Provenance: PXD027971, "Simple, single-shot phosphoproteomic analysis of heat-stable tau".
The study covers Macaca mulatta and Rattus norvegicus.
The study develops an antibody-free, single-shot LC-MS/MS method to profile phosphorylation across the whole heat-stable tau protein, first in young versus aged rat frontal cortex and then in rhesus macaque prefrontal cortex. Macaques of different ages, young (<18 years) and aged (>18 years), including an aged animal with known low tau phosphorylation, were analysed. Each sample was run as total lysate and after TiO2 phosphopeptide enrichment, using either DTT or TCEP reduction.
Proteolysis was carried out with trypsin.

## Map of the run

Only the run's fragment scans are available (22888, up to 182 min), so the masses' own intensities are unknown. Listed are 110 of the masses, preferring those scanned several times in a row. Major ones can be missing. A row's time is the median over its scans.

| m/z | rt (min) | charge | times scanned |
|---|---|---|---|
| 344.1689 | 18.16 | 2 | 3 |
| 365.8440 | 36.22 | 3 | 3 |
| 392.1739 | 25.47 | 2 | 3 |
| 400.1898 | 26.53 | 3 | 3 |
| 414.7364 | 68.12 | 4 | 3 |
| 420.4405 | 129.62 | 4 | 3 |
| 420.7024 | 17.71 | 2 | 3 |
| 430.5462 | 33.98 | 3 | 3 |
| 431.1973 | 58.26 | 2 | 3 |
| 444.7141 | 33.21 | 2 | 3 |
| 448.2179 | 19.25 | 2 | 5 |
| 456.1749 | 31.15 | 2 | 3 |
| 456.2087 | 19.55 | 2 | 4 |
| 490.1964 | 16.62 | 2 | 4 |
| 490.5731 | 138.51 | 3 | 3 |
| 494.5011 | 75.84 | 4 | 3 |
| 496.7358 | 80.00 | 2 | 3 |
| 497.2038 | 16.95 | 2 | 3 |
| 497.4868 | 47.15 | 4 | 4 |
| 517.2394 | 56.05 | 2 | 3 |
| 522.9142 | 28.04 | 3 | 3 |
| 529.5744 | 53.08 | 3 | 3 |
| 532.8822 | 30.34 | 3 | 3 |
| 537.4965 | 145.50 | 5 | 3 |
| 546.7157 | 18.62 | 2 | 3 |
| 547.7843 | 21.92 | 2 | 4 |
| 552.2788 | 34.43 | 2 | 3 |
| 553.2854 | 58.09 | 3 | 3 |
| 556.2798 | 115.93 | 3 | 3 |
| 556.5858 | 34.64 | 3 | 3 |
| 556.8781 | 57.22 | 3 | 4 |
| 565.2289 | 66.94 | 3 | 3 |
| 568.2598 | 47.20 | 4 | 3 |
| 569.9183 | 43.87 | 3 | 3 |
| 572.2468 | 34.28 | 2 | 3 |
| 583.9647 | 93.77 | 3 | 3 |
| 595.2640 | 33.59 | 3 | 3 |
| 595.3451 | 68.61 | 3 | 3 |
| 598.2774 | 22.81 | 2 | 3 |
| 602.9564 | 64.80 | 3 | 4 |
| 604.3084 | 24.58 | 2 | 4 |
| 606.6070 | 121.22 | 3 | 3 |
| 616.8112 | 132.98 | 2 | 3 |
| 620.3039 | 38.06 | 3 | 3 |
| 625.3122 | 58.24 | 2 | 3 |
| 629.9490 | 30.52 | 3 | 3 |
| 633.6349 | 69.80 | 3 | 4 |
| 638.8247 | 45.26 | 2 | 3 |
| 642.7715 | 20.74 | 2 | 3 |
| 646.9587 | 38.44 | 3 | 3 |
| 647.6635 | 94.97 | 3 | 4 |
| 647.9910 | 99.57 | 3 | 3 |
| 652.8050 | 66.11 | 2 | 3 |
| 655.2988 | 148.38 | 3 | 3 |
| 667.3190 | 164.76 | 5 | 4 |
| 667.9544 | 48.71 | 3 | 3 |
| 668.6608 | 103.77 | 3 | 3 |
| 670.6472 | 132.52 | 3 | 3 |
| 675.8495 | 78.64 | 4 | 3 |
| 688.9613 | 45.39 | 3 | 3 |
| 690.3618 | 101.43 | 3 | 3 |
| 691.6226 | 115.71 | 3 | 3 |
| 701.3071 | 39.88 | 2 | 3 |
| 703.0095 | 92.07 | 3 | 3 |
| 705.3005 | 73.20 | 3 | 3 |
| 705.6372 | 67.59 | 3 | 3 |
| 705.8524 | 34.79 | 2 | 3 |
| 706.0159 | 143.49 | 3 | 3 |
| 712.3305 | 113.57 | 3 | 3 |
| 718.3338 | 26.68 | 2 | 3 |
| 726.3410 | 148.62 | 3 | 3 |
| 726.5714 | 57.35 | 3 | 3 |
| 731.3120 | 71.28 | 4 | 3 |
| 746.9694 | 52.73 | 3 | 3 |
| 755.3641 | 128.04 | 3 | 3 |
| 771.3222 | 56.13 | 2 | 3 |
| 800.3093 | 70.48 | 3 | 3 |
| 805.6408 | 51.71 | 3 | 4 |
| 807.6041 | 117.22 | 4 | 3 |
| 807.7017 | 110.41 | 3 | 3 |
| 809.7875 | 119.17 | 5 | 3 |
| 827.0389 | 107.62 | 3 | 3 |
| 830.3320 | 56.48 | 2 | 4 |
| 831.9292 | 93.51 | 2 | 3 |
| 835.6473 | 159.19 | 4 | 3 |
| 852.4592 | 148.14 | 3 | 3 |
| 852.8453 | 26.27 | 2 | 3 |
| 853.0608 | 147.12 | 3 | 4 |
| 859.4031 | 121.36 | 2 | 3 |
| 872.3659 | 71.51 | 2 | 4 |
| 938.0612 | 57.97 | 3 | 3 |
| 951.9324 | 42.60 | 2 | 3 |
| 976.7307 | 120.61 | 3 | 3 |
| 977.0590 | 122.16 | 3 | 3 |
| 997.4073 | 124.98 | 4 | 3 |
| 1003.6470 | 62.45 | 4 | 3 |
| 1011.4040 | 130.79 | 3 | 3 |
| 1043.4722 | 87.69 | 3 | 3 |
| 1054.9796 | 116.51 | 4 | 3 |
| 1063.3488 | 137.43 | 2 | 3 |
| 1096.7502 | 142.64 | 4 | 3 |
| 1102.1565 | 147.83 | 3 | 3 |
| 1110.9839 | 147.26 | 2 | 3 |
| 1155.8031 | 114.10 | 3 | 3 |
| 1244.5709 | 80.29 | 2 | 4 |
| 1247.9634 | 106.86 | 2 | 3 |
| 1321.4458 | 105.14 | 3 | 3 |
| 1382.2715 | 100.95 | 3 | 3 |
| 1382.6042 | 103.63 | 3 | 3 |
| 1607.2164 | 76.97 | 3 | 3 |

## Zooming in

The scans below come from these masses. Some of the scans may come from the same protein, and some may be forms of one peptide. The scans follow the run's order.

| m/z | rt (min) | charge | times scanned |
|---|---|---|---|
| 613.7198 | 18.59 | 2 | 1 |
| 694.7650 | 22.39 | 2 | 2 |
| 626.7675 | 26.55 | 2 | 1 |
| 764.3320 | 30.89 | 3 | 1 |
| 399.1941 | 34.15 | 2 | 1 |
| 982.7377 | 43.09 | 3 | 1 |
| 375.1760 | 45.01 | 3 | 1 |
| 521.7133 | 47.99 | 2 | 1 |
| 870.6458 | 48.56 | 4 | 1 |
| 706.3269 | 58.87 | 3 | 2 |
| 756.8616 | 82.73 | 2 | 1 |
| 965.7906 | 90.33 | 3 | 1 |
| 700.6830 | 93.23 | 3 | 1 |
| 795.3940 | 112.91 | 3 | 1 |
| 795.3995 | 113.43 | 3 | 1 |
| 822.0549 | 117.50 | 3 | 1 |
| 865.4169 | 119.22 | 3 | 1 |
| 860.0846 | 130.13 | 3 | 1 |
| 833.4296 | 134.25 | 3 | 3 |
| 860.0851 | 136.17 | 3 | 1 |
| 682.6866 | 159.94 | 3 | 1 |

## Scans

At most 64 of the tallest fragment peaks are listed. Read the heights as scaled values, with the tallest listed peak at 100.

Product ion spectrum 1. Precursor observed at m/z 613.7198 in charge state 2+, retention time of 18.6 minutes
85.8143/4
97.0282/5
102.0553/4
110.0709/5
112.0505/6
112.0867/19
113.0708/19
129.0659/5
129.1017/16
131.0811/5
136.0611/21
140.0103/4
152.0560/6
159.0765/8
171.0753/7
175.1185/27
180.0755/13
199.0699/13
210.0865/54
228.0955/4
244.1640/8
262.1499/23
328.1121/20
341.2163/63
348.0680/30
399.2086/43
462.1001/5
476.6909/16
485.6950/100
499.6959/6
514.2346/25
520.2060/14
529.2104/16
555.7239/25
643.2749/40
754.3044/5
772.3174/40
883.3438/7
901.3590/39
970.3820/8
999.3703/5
Peak annotations:
102.06  immonium E
110.07  immonium H
112.09  immonium R-NH3
131.08  a2
159.08  b2
175.12  y1
228.10  b3-H3PO4
262.15  y2
399.21  y3
485.70  y8-H3PO4 2+
514.23  y4
529.21  y9-H3PO4 2+
643.27  y5
754.30  y6-H2O
772.32  y6
883.34  y7-H2O
901.36  y7
970.38  y8-H3PO4
Peptide candidates:
1. ASS(ph)EEEDHSR [99%]
Source protein: Ankyrin 3 (Ank3, A0ABK0M8U1, Rattus norvegicus)

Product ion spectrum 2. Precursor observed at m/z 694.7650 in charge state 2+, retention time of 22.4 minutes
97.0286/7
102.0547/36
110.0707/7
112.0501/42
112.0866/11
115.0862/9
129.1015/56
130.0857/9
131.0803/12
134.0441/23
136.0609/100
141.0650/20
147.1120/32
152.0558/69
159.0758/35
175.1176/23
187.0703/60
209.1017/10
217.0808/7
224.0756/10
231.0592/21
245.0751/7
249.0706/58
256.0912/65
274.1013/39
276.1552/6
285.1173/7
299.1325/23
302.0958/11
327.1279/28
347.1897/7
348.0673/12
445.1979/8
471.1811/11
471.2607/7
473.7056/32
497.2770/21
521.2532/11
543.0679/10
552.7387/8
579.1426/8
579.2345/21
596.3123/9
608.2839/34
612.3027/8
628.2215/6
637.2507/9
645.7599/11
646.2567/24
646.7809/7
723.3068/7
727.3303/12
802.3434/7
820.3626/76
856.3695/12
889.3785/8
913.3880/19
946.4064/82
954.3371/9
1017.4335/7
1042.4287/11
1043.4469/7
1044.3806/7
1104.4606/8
Peak annotations:
102.05  immonium E
129.10  y1-H2O
130.09  y1-NH3
147.11  y1
159.08  a2
187.07  b2
256.09  b3-H2O
274.10  b3
276.16  y2
327.13  b4-H2O
347.19  y3
445.20  y9-H3PO4 2+
471.18  b6-H3PO4
473.71  y10-H3PO4 2+
521.25  y5
552.74  y12-H3PO4 2+
608.28  y6
723.31  y7
820.36  y8
889.38  y9-H3PO4
946.41  y10-H3PO4
1017.43  y11-H3PO4
1044.38  y10
Peptide candidates:
1. ADSAGS(ph)PDSSSAEK [99%]
Source protein: A-kinase anchoring protein 9 (Akap9, A0A0G2K548, Rattus norvegicus)

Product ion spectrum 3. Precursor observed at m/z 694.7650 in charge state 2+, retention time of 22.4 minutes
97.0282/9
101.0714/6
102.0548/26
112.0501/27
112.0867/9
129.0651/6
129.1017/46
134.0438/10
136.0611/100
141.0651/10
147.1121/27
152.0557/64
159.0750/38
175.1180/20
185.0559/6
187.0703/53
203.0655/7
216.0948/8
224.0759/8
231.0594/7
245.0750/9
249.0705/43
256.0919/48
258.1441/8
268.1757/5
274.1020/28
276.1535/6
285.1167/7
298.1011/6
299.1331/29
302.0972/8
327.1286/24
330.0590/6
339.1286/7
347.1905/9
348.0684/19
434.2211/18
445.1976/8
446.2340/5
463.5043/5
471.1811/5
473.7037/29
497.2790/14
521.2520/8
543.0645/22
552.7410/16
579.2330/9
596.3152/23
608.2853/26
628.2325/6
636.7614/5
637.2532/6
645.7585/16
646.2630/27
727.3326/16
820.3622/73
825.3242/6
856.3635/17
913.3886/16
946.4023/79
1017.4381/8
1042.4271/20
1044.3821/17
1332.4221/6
Same precursor as scan 2 and at about the same time. Shared peaks include scan 2's b3, y1, y2, y3, y5, y6, y8 and y10.
Peak annotations:
101.07  internal AG-CO
102.05  immonium E
129.07  internal AG
129.10  y1-H2O
147.11  y1
159.08  a2
185.06  internal DS-H2O
187.07  b2
203.07  internal DS
216.09  internal SAG
256.09  b3-H2O
258.14  y2-H2O
274.10  b3
276.15  y2
327.13  b4-H2O
347.19  y3
434.22  y4
445.20  y9-H3PO4 2+
471.18  b6-H3PO4
473.70  y10-H3PO4 2+
521.25  y5
552.74  y12-H3PO4 2+
608.29  y6
820.36  y8
946.40  y10-H3PO4
1017.44  y11-H3PO4
1044.38  y10
Peptide candidates:
1. ADSAGS(ph)PDSSSAEK [99%]
Source protein: A-kinase anchoring protein 9 (Akap9, A0A0G2K548, Rattus norvegicus)

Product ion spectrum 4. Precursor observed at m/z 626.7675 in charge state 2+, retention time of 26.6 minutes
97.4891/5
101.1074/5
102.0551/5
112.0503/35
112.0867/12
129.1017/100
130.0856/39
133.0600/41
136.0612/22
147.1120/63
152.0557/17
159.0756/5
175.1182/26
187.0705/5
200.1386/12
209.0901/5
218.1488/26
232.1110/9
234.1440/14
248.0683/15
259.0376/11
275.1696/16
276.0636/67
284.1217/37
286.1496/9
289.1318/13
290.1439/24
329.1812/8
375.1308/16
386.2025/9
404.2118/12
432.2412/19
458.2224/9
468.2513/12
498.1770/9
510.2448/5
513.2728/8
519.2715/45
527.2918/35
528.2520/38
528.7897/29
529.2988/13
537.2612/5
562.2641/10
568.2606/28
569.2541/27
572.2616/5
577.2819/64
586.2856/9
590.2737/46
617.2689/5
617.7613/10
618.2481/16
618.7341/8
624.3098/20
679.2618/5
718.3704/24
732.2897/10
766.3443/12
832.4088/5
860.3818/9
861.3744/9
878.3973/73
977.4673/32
Peak annotations:
101.11  immonium K
102.06  immonium E
129.10  y1-H2O
130.09  y1-NH3
147.11  y1
200.14  y2-H2O
218.15  y2
248.07  a2
275.17  y3
276.06  b2
375.13  b3
386.20  y4-H2O
404.21  y4
569.25  y10 2+
572.26  y6-H2O
590.27  y6
617.76  precursor-H2O 2+
618.25  precursor-NH3 2+
718.37  y7
860.38  y8-H2O
861.37  y8-NH3
878.40  y8
977.47  y9
Peptide candidates:
1. DC(cam)VC(cam)KGEEGAK [99%]
Source protein: Metallothionein-3 (Mt3, P37361, Rattus norvegicus)

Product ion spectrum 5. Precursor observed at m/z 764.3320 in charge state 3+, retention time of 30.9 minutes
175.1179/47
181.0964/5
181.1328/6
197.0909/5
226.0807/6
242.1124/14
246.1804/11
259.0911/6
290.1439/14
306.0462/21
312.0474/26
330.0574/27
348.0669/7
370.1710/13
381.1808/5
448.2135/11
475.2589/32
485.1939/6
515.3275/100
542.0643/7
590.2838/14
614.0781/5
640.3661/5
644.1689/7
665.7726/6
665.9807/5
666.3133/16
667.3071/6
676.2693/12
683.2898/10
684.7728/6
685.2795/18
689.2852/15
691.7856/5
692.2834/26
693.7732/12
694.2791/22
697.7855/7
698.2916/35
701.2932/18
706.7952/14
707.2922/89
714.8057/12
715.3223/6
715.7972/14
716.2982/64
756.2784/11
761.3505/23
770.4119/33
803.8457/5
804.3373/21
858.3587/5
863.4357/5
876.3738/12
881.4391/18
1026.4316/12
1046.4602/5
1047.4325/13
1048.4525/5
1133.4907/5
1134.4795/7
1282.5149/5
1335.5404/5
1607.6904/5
Peak annotations:
175.12  y1
242.11  b3
290.14  y2
370.17  b5
381.18  y7 2+
475.26  y4
485.19  b6
590.28  y5
667.31  b8-H2O
761.35  y7
803.85  y16 2+
858.36  y8-NH3
1026.43  b12-H2O
1046.46  y10
1133.49  y11
Peptide candidates:
1. GPSGADTVSGQSNSGNNGNN(deam)GKDR [90%]
Source protein: Trinucleotide repeat containing adaptor 6B (Tnrc6b, A0A0G2K6R0, Rattus norvegicus)

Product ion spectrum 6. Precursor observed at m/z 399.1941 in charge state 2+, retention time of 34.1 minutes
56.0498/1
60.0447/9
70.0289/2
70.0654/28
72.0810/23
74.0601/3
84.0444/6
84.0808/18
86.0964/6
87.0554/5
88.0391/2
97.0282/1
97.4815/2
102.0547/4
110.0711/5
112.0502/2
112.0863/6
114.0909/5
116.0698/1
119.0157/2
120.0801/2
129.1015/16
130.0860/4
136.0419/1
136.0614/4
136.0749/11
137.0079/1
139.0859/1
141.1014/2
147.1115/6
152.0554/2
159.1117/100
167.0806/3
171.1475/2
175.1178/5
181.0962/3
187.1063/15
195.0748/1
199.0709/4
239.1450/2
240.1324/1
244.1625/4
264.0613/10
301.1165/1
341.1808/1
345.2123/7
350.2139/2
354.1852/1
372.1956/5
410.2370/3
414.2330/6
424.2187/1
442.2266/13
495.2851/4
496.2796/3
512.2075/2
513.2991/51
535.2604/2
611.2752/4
Peak annotations:
60.04  a1
70.07  immonium P
72.08  immonium V
74.06  immonium T
84.08  immonium K-NH3
129.10  y1-H2O
130.09  y1-NH3
147.11  y1
159.11  a2
187.11  b2
345.21  y3
414.23  y4-H3PO4
512.21  y4
513.30  y5-H3PO4
611.28  y5
Peptide candidates:
1. SVVS(ph)PTK [98%]
Source protein: Ankyrin 3 (Ank3, A0ABK0M8U1, Rattus norvegicus)

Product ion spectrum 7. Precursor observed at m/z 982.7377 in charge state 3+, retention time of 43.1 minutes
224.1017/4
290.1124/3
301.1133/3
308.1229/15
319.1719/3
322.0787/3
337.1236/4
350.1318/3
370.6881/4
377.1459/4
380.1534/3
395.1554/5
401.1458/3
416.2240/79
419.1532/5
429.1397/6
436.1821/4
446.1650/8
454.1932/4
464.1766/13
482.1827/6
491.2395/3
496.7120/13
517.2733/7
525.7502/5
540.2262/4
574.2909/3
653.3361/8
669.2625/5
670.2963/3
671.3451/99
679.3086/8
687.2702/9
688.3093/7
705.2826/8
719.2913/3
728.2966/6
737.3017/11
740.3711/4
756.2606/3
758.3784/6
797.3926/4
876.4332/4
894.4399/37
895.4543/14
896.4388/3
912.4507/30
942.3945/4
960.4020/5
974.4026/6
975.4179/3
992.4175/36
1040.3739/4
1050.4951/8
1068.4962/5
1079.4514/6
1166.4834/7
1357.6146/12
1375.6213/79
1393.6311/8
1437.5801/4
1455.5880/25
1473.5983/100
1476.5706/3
Peak annotations: none
Peptide candidates: unknown

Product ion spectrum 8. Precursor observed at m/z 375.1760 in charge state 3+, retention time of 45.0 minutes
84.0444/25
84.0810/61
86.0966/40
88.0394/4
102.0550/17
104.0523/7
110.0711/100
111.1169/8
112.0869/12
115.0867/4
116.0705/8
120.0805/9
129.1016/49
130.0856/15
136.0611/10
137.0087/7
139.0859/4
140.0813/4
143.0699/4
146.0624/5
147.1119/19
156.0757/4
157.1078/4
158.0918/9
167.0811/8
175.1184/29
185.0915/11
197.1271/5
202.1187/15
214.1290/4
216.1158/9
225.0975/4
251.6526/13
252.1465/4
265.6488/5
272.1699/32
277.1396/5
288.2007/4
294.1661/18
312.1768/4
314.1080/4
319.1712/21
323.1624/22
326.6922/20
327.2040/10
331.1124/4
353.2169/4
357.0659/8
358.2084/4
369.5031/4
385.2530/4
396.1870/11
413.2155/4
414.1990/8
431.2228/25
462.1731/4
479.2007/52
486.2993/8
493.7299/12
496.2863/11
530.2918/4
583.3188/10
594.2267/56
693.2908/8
Peak annotations:
88.04  immonium D
110.07  immonium H
112.09  immonium R-NH3
157.11  y1-H2O
158.09  y1-NH3
175.12  y1
214.13  y2-H2O
216.12  b3 2+
265.65  b4 2+
277.14  b2-NH3
294.17  b2
319.17  y3
323.16  b5 2+
369.50  precursor-NH3 3+
413.22  b3-H2O
414.20  b3-NH3
431.22  b3
462.17  y4-NH3
479.20  y4
493.73  y8 2+
530.29  b4
594.23  y5
693.29  y6
Peptide candidates:
1. HRHVDC(cam)SGR [99%]
Source protein: Oligodendrocyte-myelin glycoprotein (OMG, F7GZA4, Macaca mulatta)

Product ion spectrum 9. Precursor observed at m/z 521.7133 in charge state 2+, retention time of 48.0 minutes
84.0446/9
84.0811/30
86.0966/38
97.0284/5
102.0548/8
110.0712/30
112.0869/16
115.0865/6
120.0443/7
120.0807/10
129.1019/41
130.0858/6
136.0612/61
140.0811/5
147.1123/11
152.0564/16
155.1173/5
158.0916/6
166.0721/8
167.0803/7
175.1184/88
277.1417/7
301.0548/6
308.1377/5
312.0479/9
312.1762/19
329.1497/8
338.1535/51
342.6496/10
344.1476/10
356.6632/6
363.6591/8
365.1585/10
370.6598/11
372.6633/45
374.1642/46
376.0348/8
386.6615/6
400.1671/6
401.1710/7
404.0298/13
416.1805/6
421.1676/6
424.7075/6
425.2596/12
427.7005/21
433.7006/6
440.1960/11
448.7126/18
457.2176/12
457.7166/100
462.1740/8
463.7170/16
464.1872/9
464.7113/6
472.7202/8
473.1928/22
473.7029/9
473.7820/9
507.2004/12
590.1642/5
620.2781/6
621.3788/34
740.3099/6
Peak annotations: none
Peptide candidates: not identified

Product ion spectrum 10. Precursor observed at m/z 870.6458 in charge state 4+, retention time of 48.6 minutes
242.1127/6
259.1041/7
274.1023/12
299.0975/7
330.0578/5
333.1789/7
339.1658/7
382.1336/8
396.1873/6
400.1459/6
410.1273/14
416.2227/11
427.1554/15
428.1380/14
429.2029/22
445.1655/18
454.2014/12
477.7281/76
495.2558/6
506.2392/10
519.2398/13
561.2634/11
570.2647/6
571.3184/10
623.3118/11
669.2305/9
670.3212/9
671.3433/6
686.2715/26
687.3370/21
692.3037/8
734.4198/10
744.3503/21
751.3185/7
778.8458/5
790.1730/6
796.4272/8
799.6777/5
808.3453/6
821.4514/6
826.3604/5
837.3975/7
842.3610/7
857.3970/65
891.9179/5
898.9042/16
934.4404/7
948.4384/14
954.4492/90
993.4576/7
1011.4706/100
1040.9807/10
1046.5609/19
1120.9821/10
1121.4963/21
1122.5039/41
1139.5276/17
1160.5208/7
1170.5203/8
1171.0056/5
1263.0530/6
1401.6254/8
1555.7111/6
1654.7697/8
Peak annotations: none
Peptide candidates: unidentified

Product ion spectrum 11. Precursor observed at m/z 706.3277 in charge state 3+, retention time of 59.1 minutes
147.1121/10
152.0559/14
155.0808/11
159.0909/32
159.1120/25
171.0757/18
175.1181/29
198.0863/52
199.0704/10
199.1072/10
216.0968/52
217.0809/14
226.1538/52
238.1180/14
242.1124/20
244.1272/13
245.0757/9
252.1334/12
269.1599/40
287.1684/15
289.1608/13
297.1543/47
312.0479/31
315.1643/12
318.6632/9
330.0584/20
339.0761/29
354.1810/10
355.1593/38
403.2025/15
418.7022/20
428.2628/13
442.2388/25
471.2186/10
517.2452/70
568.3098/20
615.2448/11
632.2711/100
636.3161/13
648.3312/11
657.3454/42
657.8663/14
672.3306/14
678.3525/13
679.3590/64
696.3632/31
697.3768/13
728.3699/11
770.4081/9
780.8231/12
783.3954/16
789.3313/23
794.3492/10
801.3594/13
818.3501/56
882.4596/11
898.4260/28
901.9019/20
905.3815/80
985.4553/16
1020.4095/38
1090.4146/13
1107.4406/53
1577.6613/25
Peak annotations:
159.09  immonium W
175.12  y1
198.09  b3-H2O
199.11  internal PT
216.10  b3
226.15  internal PK
287.17  a4
289.16  y2
297.15  b4-H2O
315.16  b4
403.20  y3
471.22  internal PTGSQ
517.25  y4
568.31  internal PKPTGS
615.24  y5-NH3
632.27  y5
789.33  y14 2+
818.35  y6
882.46  b10
901.90  y16 2+
905.38  y7
1020.41  y8
1090.41  y9-NH3
1107.44  y9
1577.66  y14
Peptide candidates:
1. GASVPKPTGSQSDSWDNNNR [99%]
Source protein: Trinucleotide repeat containing adaptor 6B (Tnrc6b, A0A0G2K6R0, Rattus norvegicus)

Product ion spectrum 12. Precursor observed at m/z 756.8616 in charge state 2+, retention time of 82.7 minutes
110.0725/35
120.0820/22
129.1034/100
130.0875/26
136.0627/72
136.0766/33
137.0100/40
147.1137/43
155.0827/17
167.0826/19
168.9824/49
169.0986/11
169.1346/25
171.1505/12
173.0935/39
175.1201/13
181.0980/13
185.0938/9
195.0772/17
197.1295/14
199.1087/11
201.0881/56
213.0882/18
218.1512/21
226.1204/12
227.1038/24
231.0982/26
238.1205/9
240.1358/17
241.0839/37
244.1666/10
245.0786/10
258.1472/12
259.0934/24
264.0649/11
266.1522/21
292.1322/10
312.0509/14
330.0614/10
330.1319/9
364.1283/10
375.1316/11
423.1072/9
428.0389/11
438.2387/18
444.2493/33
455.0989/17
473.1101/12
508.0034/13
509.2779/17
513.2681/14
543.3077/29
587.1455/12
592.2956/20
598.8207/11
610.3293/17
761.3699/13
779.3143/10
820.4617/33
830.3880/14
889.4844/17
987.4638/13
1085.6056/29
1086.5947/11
Peak annotations:
129.10  y1-H2O
130.09  y1-NH3
136.08  immonium Y
147.11  y1
173.09  a2
201.09  b2
258.15  y2-NH3
330.13  b3
364.13  internal PVS(ph)
438.24  y3
509.28  y4
543.31  y10-H3PO4 2+
592.30  y10 2+
610.33  y5
820.46  y7
889.48  y8-H3PO4
987.46  y8
1085.61  y10-H3PO4
Peptide candidates:
1. AEEPVS(ph)PLTAYQK [90%]
Source protein: Ankyrin 3 (Ank3, A0ABK0M8U1, Rattus norvegicus)

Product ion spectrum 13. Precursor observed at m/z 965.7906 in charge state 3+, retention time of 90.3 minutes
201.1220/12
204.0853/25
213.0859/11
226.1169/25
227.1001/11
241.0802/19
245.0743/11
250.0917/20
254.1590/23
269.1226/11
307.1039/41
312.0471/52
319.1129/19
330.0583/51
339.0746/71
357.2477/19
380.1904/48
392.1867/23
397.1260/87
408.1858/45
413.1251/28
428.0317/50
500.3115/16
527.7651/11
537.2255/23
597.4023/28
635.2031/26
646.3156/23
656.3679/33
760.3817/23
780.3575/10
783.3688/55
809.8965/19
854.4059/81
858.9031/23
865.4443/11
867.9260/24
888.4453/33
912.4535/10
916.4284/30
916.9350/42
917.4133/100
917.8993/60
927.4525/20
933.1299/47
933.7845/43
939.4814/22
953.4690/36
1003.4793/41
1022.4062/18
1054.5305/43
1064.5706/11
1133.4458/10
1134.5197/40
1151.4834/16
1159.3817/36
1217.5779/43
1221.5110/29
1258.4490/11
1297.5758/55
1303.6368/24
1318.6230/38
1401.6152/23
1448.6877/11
Peak annotations:
254.16  b2
392.19  y6 2+
527.77  y9 2+
646.32  y5
656.37  b6
780.36  b14-H2O 2+
783.37  y6
854.41  y7
858.90  y15-NH3 2+
933.13  precursor-H3PO4 3+
953.47  y8
1054.53  y9
1064.57  b10-H3PO4
1217.58  y10
1318.62  y11
1448.69  b13
Peptide candidates:
1. RPLTTSPS(ph)LEGTQETYTVAHEENVR [75%]
2. RPLTTS(ph)PSLEGTQETYTVAHEENVR [10%]
The site of the modification is ambiguous.
Source protein: MAPK regulated co-repressor interacting protein 2 (Mcrip2, A0A8I6A8M7, Rattus norvegicus)

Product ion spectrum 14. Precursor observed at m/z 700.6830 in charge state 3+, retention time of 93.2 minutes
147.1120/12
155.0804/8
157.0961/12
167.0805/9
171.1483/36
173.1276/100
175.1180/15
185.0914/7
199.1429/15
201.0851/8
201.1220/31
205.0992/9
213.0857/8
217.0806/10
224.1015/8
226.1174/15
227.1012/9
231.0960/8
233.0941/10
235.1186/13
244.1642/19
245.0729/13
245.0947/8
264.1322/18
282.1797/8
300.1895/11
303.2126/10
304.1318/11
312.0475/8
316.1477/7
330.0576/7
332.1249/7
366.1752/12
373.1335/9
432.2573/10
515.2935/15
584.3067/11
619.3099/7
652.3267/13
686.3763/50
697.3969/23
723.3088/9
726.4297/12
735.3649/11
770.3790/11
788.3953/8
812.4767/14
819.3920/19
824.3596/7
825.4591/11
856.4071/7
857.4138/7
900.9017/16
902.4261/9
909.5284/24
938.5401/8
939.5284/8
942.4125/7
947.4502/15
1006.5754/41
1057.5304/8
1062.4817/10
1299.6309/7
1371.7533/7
Peak annotations:
147.11  y1
171.15  a2
199.14  b2
226.12  internal PGA
244.16  y2
282.18  b3-H2O
300.19  b3
304.13  internal TMA
332.12  internal MAE
686.38  y14-H3PO4 2+
735.36  y14 2+
812.48  y7
856.41  b9
857.41  b9 iso1
909.53  y8
1006.58  y9
1371.75  y14-H3PO4
Peptide candidates:
1. VVTMAEPGAAS(ph)PPPPARFPK [90%]
Source protein: RCG54369 (Tmem145, A6J953, Rattus norvegicus)

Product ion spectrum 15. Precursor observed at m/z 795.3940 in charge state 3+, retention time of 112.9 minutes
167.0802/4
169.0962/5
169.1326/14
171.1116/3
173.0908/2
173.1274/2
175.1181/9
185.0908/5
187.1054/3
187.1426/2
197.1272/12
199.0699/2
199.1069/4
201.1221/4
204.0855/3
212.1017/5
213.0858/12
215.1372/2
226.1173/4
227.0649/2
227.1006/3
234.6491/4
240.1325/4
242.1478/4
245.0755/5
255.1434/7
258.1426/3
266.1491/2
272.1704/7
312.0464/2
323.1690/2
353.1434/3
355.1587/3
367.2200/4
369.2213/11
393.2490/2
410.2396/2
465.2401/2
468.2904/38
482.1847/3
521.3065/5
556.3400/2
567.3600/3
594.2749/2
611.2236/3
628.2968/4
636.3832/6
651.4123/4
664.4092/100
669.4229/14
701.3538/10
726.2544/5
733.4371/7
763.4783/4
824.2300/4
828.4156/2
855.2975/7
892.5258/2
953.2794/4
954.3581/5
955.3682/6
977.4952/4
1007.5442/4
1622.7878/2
Peak annotations:
169.10  internal PA
169.13  internal VP-CO
173.13  internal LS-CO
175.12  y1
187.11  internal SV
197.13  internal VP
201.12  internal LS
227.06  internal DE-H2O
234.65  y4 2+
242.15  internal QL
245.08  internal DE
255.14  y2-NH3
272.17  y2
393.25  internal VPVP
468.29  y4
567.36  y5
651.41  b6-H2O
664.41  y6
669.42  b6
763.48  y7
892.53  y8
1007.54  y9
1622.79  b15-H3PO4
Peptide candidates:
1. LKQLSVPAS(ph)DEEDEVPVPVPR [85%]
Source protein: ATP-binding cassette sub-family F member 1 (Abcf1, Q6MG08, Rattus norvegicus)

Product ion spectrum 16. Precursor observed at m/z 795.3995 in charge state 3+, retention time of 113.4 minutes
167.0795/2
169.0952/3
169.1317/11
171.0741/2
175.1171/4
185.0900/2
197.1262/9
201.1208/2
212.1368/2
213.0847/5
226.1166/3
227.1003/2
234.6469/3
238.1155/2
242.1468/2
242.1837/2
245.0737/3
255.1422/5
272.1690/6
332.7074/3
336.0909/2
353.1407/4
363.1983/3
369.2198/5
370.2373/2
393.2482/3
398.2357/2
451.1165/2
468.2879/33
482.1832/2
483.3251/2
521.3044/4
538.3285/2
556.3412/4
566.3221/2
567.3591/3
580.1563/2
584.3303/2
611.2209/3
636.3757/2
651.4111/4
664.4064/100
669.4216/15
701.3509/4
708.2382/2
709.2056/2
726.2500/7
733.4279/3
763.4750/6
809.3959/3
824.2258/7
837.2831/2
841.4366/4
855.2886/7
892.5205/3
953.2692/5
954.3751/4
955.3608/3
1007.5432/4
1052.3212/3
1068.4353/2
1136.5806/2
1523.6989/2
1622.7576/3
Same precursor as scan 15. The peaks in common include that scan's y2, y4, y4 2+, y5, y6, y7, y8 and y9.
Peak annotations:
169.10  internal PA
169.13  internal VP-CO
175.12  y1
197.13  internal VP
201.12  internal LS
234.65  y4 2+
242.15  internal QL
242.18  b2
245.07  internal DE
255.14  y2-NH3
272.17  y2
332.71  y6 2+
336.09  internal PAS(ph)
370.24  b3
393.25  internal VPVP
451.12  internal PAS(ph)D
468.29  y4
483.33  b4
567.36  y5
580.16  internal PAS(ph)DE
651.41  b6-H2O
664.41  y6
669.42  b6
709.21  internal PAS(ph)DEE
763.48  y7
892.52  y8
1007.54  y9
1136.58  y10
1523.70  b14-H3PO4
Peptide candidates:
1. LKQLSVPAS(ph)DEEDEVPVPVPR [98%]
Source protein: ATP-binding cassette sub-family F member 1 (Abcf1, Q6MG08, Rattus norvegicus)

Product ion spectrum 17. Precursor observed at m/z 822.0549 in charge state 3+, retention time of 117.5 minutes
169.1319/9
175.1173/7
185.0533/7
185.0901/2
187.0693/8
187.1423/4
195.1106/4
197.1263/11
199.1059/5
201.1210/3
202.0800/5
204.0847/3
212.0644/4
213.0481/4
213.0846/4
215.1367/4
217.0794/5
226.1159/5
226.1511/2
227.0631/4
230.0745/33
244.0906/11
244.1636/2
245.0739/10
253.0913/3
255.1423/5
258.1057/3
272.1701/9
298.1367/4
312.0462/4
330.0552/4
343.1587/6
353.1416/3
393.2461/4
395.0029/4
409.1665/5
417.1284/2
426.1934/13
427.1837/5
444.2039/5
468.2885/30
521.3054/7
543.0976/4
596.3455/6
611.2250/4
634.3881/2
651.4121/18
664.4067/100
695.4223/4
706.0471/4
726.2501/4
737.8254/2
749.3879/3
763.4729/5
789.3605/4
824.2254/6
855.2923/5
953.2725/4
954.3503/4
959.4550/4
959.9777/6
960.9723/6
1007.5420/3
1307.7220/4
Compared with scan 16, this peptide measures about 79.97 Da heavier. Shared peaks include scan 16's y1, y2, y4, y6, y7 and y9. Shifted by that mass: scan 16's b6 to 749.39.
Peak annotations:
175.12  y1
255.14  y2-NH3
272.17  y2
393.25  internal VPVP
468.29  y4
651.41  b6-H3PO4
664.41  y6
737.83  b13-H3PO4 2+
749.39  b6
763.47  y7
1007.54  y9
Peptide candidates:
1. LKQLS(ph)VPAS(ph)DEEDEVPVPVPR [90%]
Source protein: ATP-binding cassette sub-family F member 1 (Abcf1, Q6MG08, Rattus norvegicus)

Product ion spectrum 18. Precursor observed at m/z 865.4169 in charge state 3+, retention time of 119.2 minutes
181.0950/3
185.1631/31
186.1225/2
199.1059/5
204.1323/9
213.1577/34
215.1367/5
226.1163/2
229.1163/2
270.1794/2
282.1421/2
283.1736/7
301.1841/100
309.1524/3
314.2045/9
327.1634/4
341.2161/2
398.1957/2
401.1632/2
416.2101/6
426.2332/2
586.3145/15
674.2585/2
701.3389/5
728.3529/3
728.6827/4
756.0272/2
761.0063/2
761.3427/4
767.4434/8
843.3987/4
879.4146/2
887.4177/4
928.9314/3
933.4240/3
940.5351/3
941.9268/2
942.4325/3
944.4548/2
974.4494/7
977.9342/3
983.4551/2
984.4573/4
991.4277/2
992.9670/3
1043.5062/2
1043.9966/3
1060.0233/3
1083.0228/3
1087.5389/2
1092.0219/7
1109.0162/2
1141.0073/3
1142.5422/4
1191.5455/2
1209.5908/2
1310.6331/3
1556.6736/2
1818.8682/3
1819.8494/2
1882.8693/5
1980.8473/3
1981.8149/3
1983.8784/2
Peak annotations:
181.10  internal TP-H2O
185.16  a2
186.12  y2-H2O
199.11  internal TP
204.13  y2
213.16  b2
215.14  internal LT
229.12  internal LD
283.17  y3-H2O
301.18  y3
309.15  internal PTQ-H2O
314.20  b3
327.16  internal PTQ
398.20  y4-H2O
401.16  internal DGLD
416.21  y4
426.23  internal PTQV
586.31  y6
701.34  y7
761.01  y20 3+
761.34  y20 3+ iso1
879.41  y16-H3PO4 2+
887.42  y8
974.45  y9
977.93  y17 2+
992.97  y18-H3PO4 2+
1087.54  y10
1092.02  y20-H3PO4 2+
1109.02  y20-CH4SO 2+
1141.01  y20 2+
1142.54  y21-H3PO4 2+
Peptide candidates:
1. VLTPTQVM(ox)NRPSS(ph)ISWDGLDPGK [50%]
2. VLTPTQVM(ox)NRPS(ph)SISWDGLDPGK [45%]
The site of the modification is ambiguous.
Source protein: Phosphatidylethanolamine-binding protein 1 (Pebp1, P31044, Rattus norvegicus)

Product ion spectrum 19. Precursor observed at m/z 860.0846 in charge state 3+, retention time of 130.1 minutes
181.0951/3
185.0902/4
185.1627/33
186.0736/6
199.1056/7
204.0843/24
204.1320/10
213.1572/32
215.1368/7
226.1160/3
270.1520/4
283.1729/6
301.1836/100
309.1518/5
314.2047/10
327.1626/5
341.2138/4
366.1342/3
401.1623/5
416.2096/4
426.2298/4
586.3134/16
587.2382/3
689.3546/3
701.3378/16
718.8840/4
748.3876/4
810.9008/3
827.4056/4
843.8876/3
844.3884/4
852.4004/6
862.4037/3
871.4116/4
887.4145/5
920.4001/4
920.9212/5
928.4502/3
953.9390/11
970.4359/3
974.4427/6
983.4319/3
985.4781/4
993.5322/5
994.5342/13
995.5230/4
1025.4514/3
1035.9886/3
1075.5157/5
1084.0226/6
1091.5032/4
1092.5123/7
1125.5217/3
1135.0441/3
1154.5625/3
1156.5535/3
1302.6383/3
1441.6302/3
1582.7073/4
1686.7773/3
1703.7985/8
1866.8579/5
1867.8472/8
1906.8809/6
Peak annotations:
181.10  internal TP-H2O
185.09  internal PS
185.16  a2
199.11  internal TP
204.13  y2
213.16  b2
215.14  internal LT
283.17  y3-H2O
301.18  y3
309.15  internal PTQ-H2O
314.20  b3
327.16  internal PTQ
401.16  internal DGLD
416.21  y4
426.23  internal PTQV
586.31  y6
701.34  y7
871.41  y16-H3PO4 2+
887.41  y8
920.40  y16 2+
974.44  y9
1025.45  y18-NH3 2+
1084.02  y20-H3PO4 2+
1156.55  y11-H3PO4
Peptide candidates:
1. VLTPTQVMNRPSS(ph)ISWDGLDPGK [65%]
2. VLTPTQVMNRPS(ph)SISWDGLDPGK [30%]
The site of the modification is ambiguous.
Source protein: Phosphatidylethanolamine-binding protein 1 (Pebp1, P31044, Rattus norvegicus)

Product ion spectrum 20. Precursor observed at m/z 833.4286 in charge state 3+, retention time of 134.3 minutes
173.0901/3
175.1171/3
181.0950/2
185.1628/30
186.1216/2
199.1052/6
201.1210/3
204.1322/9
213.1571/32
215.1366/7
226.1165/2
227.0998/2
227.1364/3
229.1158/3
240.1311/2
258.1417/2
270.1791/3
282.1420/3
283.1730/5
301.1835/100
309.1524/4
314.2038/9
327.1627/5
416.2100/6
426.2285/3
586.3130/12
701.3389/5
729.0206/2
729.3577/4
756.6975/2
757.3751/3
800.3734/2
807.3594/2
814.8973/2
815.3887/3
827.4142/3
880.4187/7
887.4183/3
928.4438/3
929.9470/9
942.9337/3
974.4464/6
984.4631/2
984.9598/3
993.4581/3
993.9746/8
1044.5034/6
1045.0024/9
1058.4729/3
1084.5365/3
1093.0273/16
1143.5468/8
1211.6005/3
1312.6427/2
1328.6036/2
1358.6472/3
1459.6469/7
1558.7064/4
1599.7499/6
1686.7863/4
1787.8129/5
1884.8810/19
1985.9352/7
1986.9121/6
Peak annotations:
181.10  internal TP-H2O
185.16  a2
186.12  y2-H2O
199.11  internal TP
201.12  internal SI
204.13  y2
213.16  b2
215.14  internal LT
229.12  internal LD
283.17  y3-H2O
301.18  y3
309.15  internal PTQ-H2O
314.20  b3
327.16  internal PTQ
416.21  y4
426.23  internal PTQV
586.31  y6
701.34  y7
729.02  y20 3+
729.36  y20 3+ iso1
814.90  y15 2+
827.41  precursor-H2O 3+
880.42  y16 2+
887.42  y8
929.95  y17 2+
974.45  y9
993.97  y18 2+
1044.50  y19 2+
1045.00  y19 2+ iso1
1093.03  y20 2+
1143.55  y21 2+
1358.65  y13
Peptide candidates:
1. VLTPTQVMNRPSSISWDGLDPGK [99%]
Source protein: Phosphatidylethanolamine-binding protein 1 (Pebp1, P31044, Rattus norvegicus)

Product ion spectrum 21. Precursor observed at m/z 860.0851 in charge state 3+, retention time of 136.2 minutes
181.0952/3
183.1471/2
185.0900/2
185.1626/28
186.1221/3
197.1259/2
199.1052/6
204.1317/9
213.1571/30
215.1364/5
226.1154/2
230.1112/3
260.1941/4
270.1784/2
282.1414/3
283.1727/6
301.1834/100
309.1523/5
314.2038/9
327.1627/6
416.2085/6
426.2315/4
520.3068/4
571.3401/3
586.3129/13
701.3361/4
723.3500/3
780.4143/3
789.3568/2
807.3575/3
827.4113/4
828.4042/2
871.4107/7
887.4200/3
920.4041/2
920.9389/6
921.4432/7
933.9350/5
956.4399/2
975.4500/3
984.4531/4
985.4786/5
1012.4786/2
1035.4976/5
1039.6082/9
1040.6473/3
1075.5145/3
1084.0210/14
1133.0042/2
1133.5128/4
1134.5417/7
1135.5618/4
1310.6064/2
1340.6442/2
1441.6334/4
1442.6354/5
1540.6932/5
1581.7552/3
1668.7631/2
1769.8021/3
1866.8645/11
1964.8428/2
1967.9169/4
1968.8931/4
Relative to scan 20, the neutral mass is about 79.97 Da heavier. Recurring here: that scan's b2, b3, y2, y3, y4, y6, y7 and y8. Shifted by that mass, divided by the ion's charge: that scan's y16 2+ to 920.40, y20 2+ to 1133.00.
Peak annotations:
181.10  internal TP-H2O
185.09  internal PS
185.16  a2
186.12  y2-H2O
197.13  internal LT-H2O
199.11  internal TP
204.13  y2
213.16  b2
215.14  internal LT
230.11  internal TQ
283.17  y3-H2O
301.18  y3
309.15  internal PTQ-H2O
314.20  b3
327.16  internal PTQ
416.21  y4
426.23  internal PTQV
586.31  y6
701.34  y7
789.36  y21 3+
827.41  precursor-H3PO4 3+
871.41  y16-H3PO4 2+
887.42  y8
920.40  y16 2+
920.94  y17-H3PO4 2+
921.44  y17-H3PO4 2+ iso1
956.44  y9-H3PO4
1035.50  y19-H3PO4 2+
1084.02  y20-H3PO4 2+
1133.00  y20 2+
1133.51  y20 2+ iso1
1134.54  y21-H3PO4 2+
Peptide candidates:
1. VLTPTQVMNRPSSIS(ph)WDGLDPGK [60%]
2. VLTPTQVMNRPSS(ph)ISWDGLDPGK [20%]
3. VLTPTQVMNRPS(ph)SISWDGLDPGK [15%]
The site of the modification is ambiguous.
Source protein: Phosphatidylethanolamine-binding protein 1 (Pebp1, P31044, Rattus norvegicus)

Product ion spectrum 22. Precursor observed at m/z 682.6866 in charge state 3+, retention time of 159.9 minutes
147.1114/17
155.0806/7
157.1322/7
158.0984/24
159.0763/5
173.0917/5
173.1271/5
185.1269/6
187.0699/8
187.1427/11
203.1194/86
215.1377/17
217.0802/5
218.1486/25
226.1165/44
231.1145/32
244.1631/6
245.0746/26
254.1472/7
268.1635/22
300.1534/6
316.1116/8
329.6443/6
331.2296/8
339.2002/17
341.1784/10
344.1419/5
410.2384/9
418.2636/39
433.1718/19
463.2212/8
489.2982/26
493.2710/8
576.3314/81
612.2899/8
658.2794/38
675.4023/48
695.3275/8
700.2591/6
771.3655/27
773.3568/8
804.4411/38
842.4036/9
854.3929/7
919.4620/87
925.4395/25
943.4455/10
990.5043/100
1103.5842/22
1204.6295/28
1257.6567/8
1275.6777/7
Peak annotations: none
Peptide candidates: none found

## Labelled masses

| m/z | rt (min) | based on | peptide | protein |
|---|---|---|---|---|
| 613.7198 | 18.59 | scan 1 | ASS(ph)EEEDHSR | Ank3 |
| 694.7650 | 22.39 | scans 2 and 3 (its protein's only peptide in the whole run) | ADSAGS(ph)PDSSSAEK | Akap9 (rests on one peptide) |
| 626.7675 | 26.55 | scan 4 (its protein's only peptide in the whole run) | DC(cam)VC(cam)KGEEGAK | Mt3 (rests on one peptide) |
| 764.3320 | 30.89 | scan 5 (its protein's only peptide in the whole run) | GPSGADTVSGQSNSGNNGNN(deam)GKDR | Tnrc6b (rests on one peptide) |
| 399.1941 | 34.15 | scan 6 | SVVS(ph)PTK | Ank3 |
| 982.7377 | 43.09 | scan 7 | unassigned | - |
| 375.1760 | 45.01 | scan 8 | HRHVDC(cam)SGR | OMG |
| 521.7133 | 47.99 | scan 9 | unassigned | - |
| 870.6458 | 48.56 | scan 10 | unassigned | - |
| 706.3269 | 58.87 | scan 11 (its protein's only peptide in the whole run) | GASVPKPTGSQSDSWDNNNR | Tnrc6b (rests on one peptide) |
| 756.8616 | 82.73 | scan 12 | AEEPVS(ph)PLTAYQK | Ank3 |
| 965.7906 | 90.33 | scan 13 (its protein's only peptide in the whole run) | RPLTTSPS(ph)LEGTQETYTVAHEENVR (site uncertain) | Mcrip2 (rests on one peptide) |
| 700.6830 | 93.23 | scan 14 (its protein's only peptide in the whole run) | VVTMAEPGAAS(ph)PPPPARFPK | Tmem145 (rests on one peptide) |
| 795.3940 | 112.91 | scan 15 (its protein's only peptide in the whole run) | LKQLSVPAS(ph)DEEDEVPVPVPR | Abcf1 (rests on one peptide) |
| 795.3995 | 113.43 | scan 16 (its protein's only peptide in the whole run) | LKQLSVPAS(ph)DEEDEVPVPVPR | Abcf1 (rests on one peptide) |
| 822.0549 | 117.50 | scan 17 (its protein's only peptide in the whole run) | LKQLS(ph)VPAS(ph)DEEDEVPVPVPR | Abcf1 (rests on one peptide) |
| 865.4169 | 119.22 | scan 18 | VLTPTQVM(ox)NRPSS(ph)ISWDGLDPGK (site uncertain) | Pebp1 |
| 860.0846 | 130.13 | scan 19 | VLTPTQVMNRPSS(ph)ISWDGLDPGK (site uncertain) | Pebp1 |
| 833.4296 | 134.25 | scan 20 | VLTPTQVMNRPSSISWDGLDPGK | Pebp1 |
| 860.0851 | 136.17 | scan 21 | VLTPTQVMNRPSSIS(ph)WDGLDPGK (site uncertain) | Pebp1 |
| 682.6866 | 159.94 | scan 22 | unassigned | - |

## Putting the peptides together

- Scans 1, 6 and 12: 3 peptides of Ankyrin 3 (Ank3, A0ABK0M8U1, Rattus norvegicus). These scans cover residues 1638-1644, 2176-2185 and 4209-4221 of its 4292 residues.
- Scans 5 and 11: 2 peptides of Trinucleotide repeat containing adaptor 6B (Tnrc6b, A0A0G2K6R0, Rattus norvegicus). These scans cover residues 466-489 and 495-514 of its 1875 residues.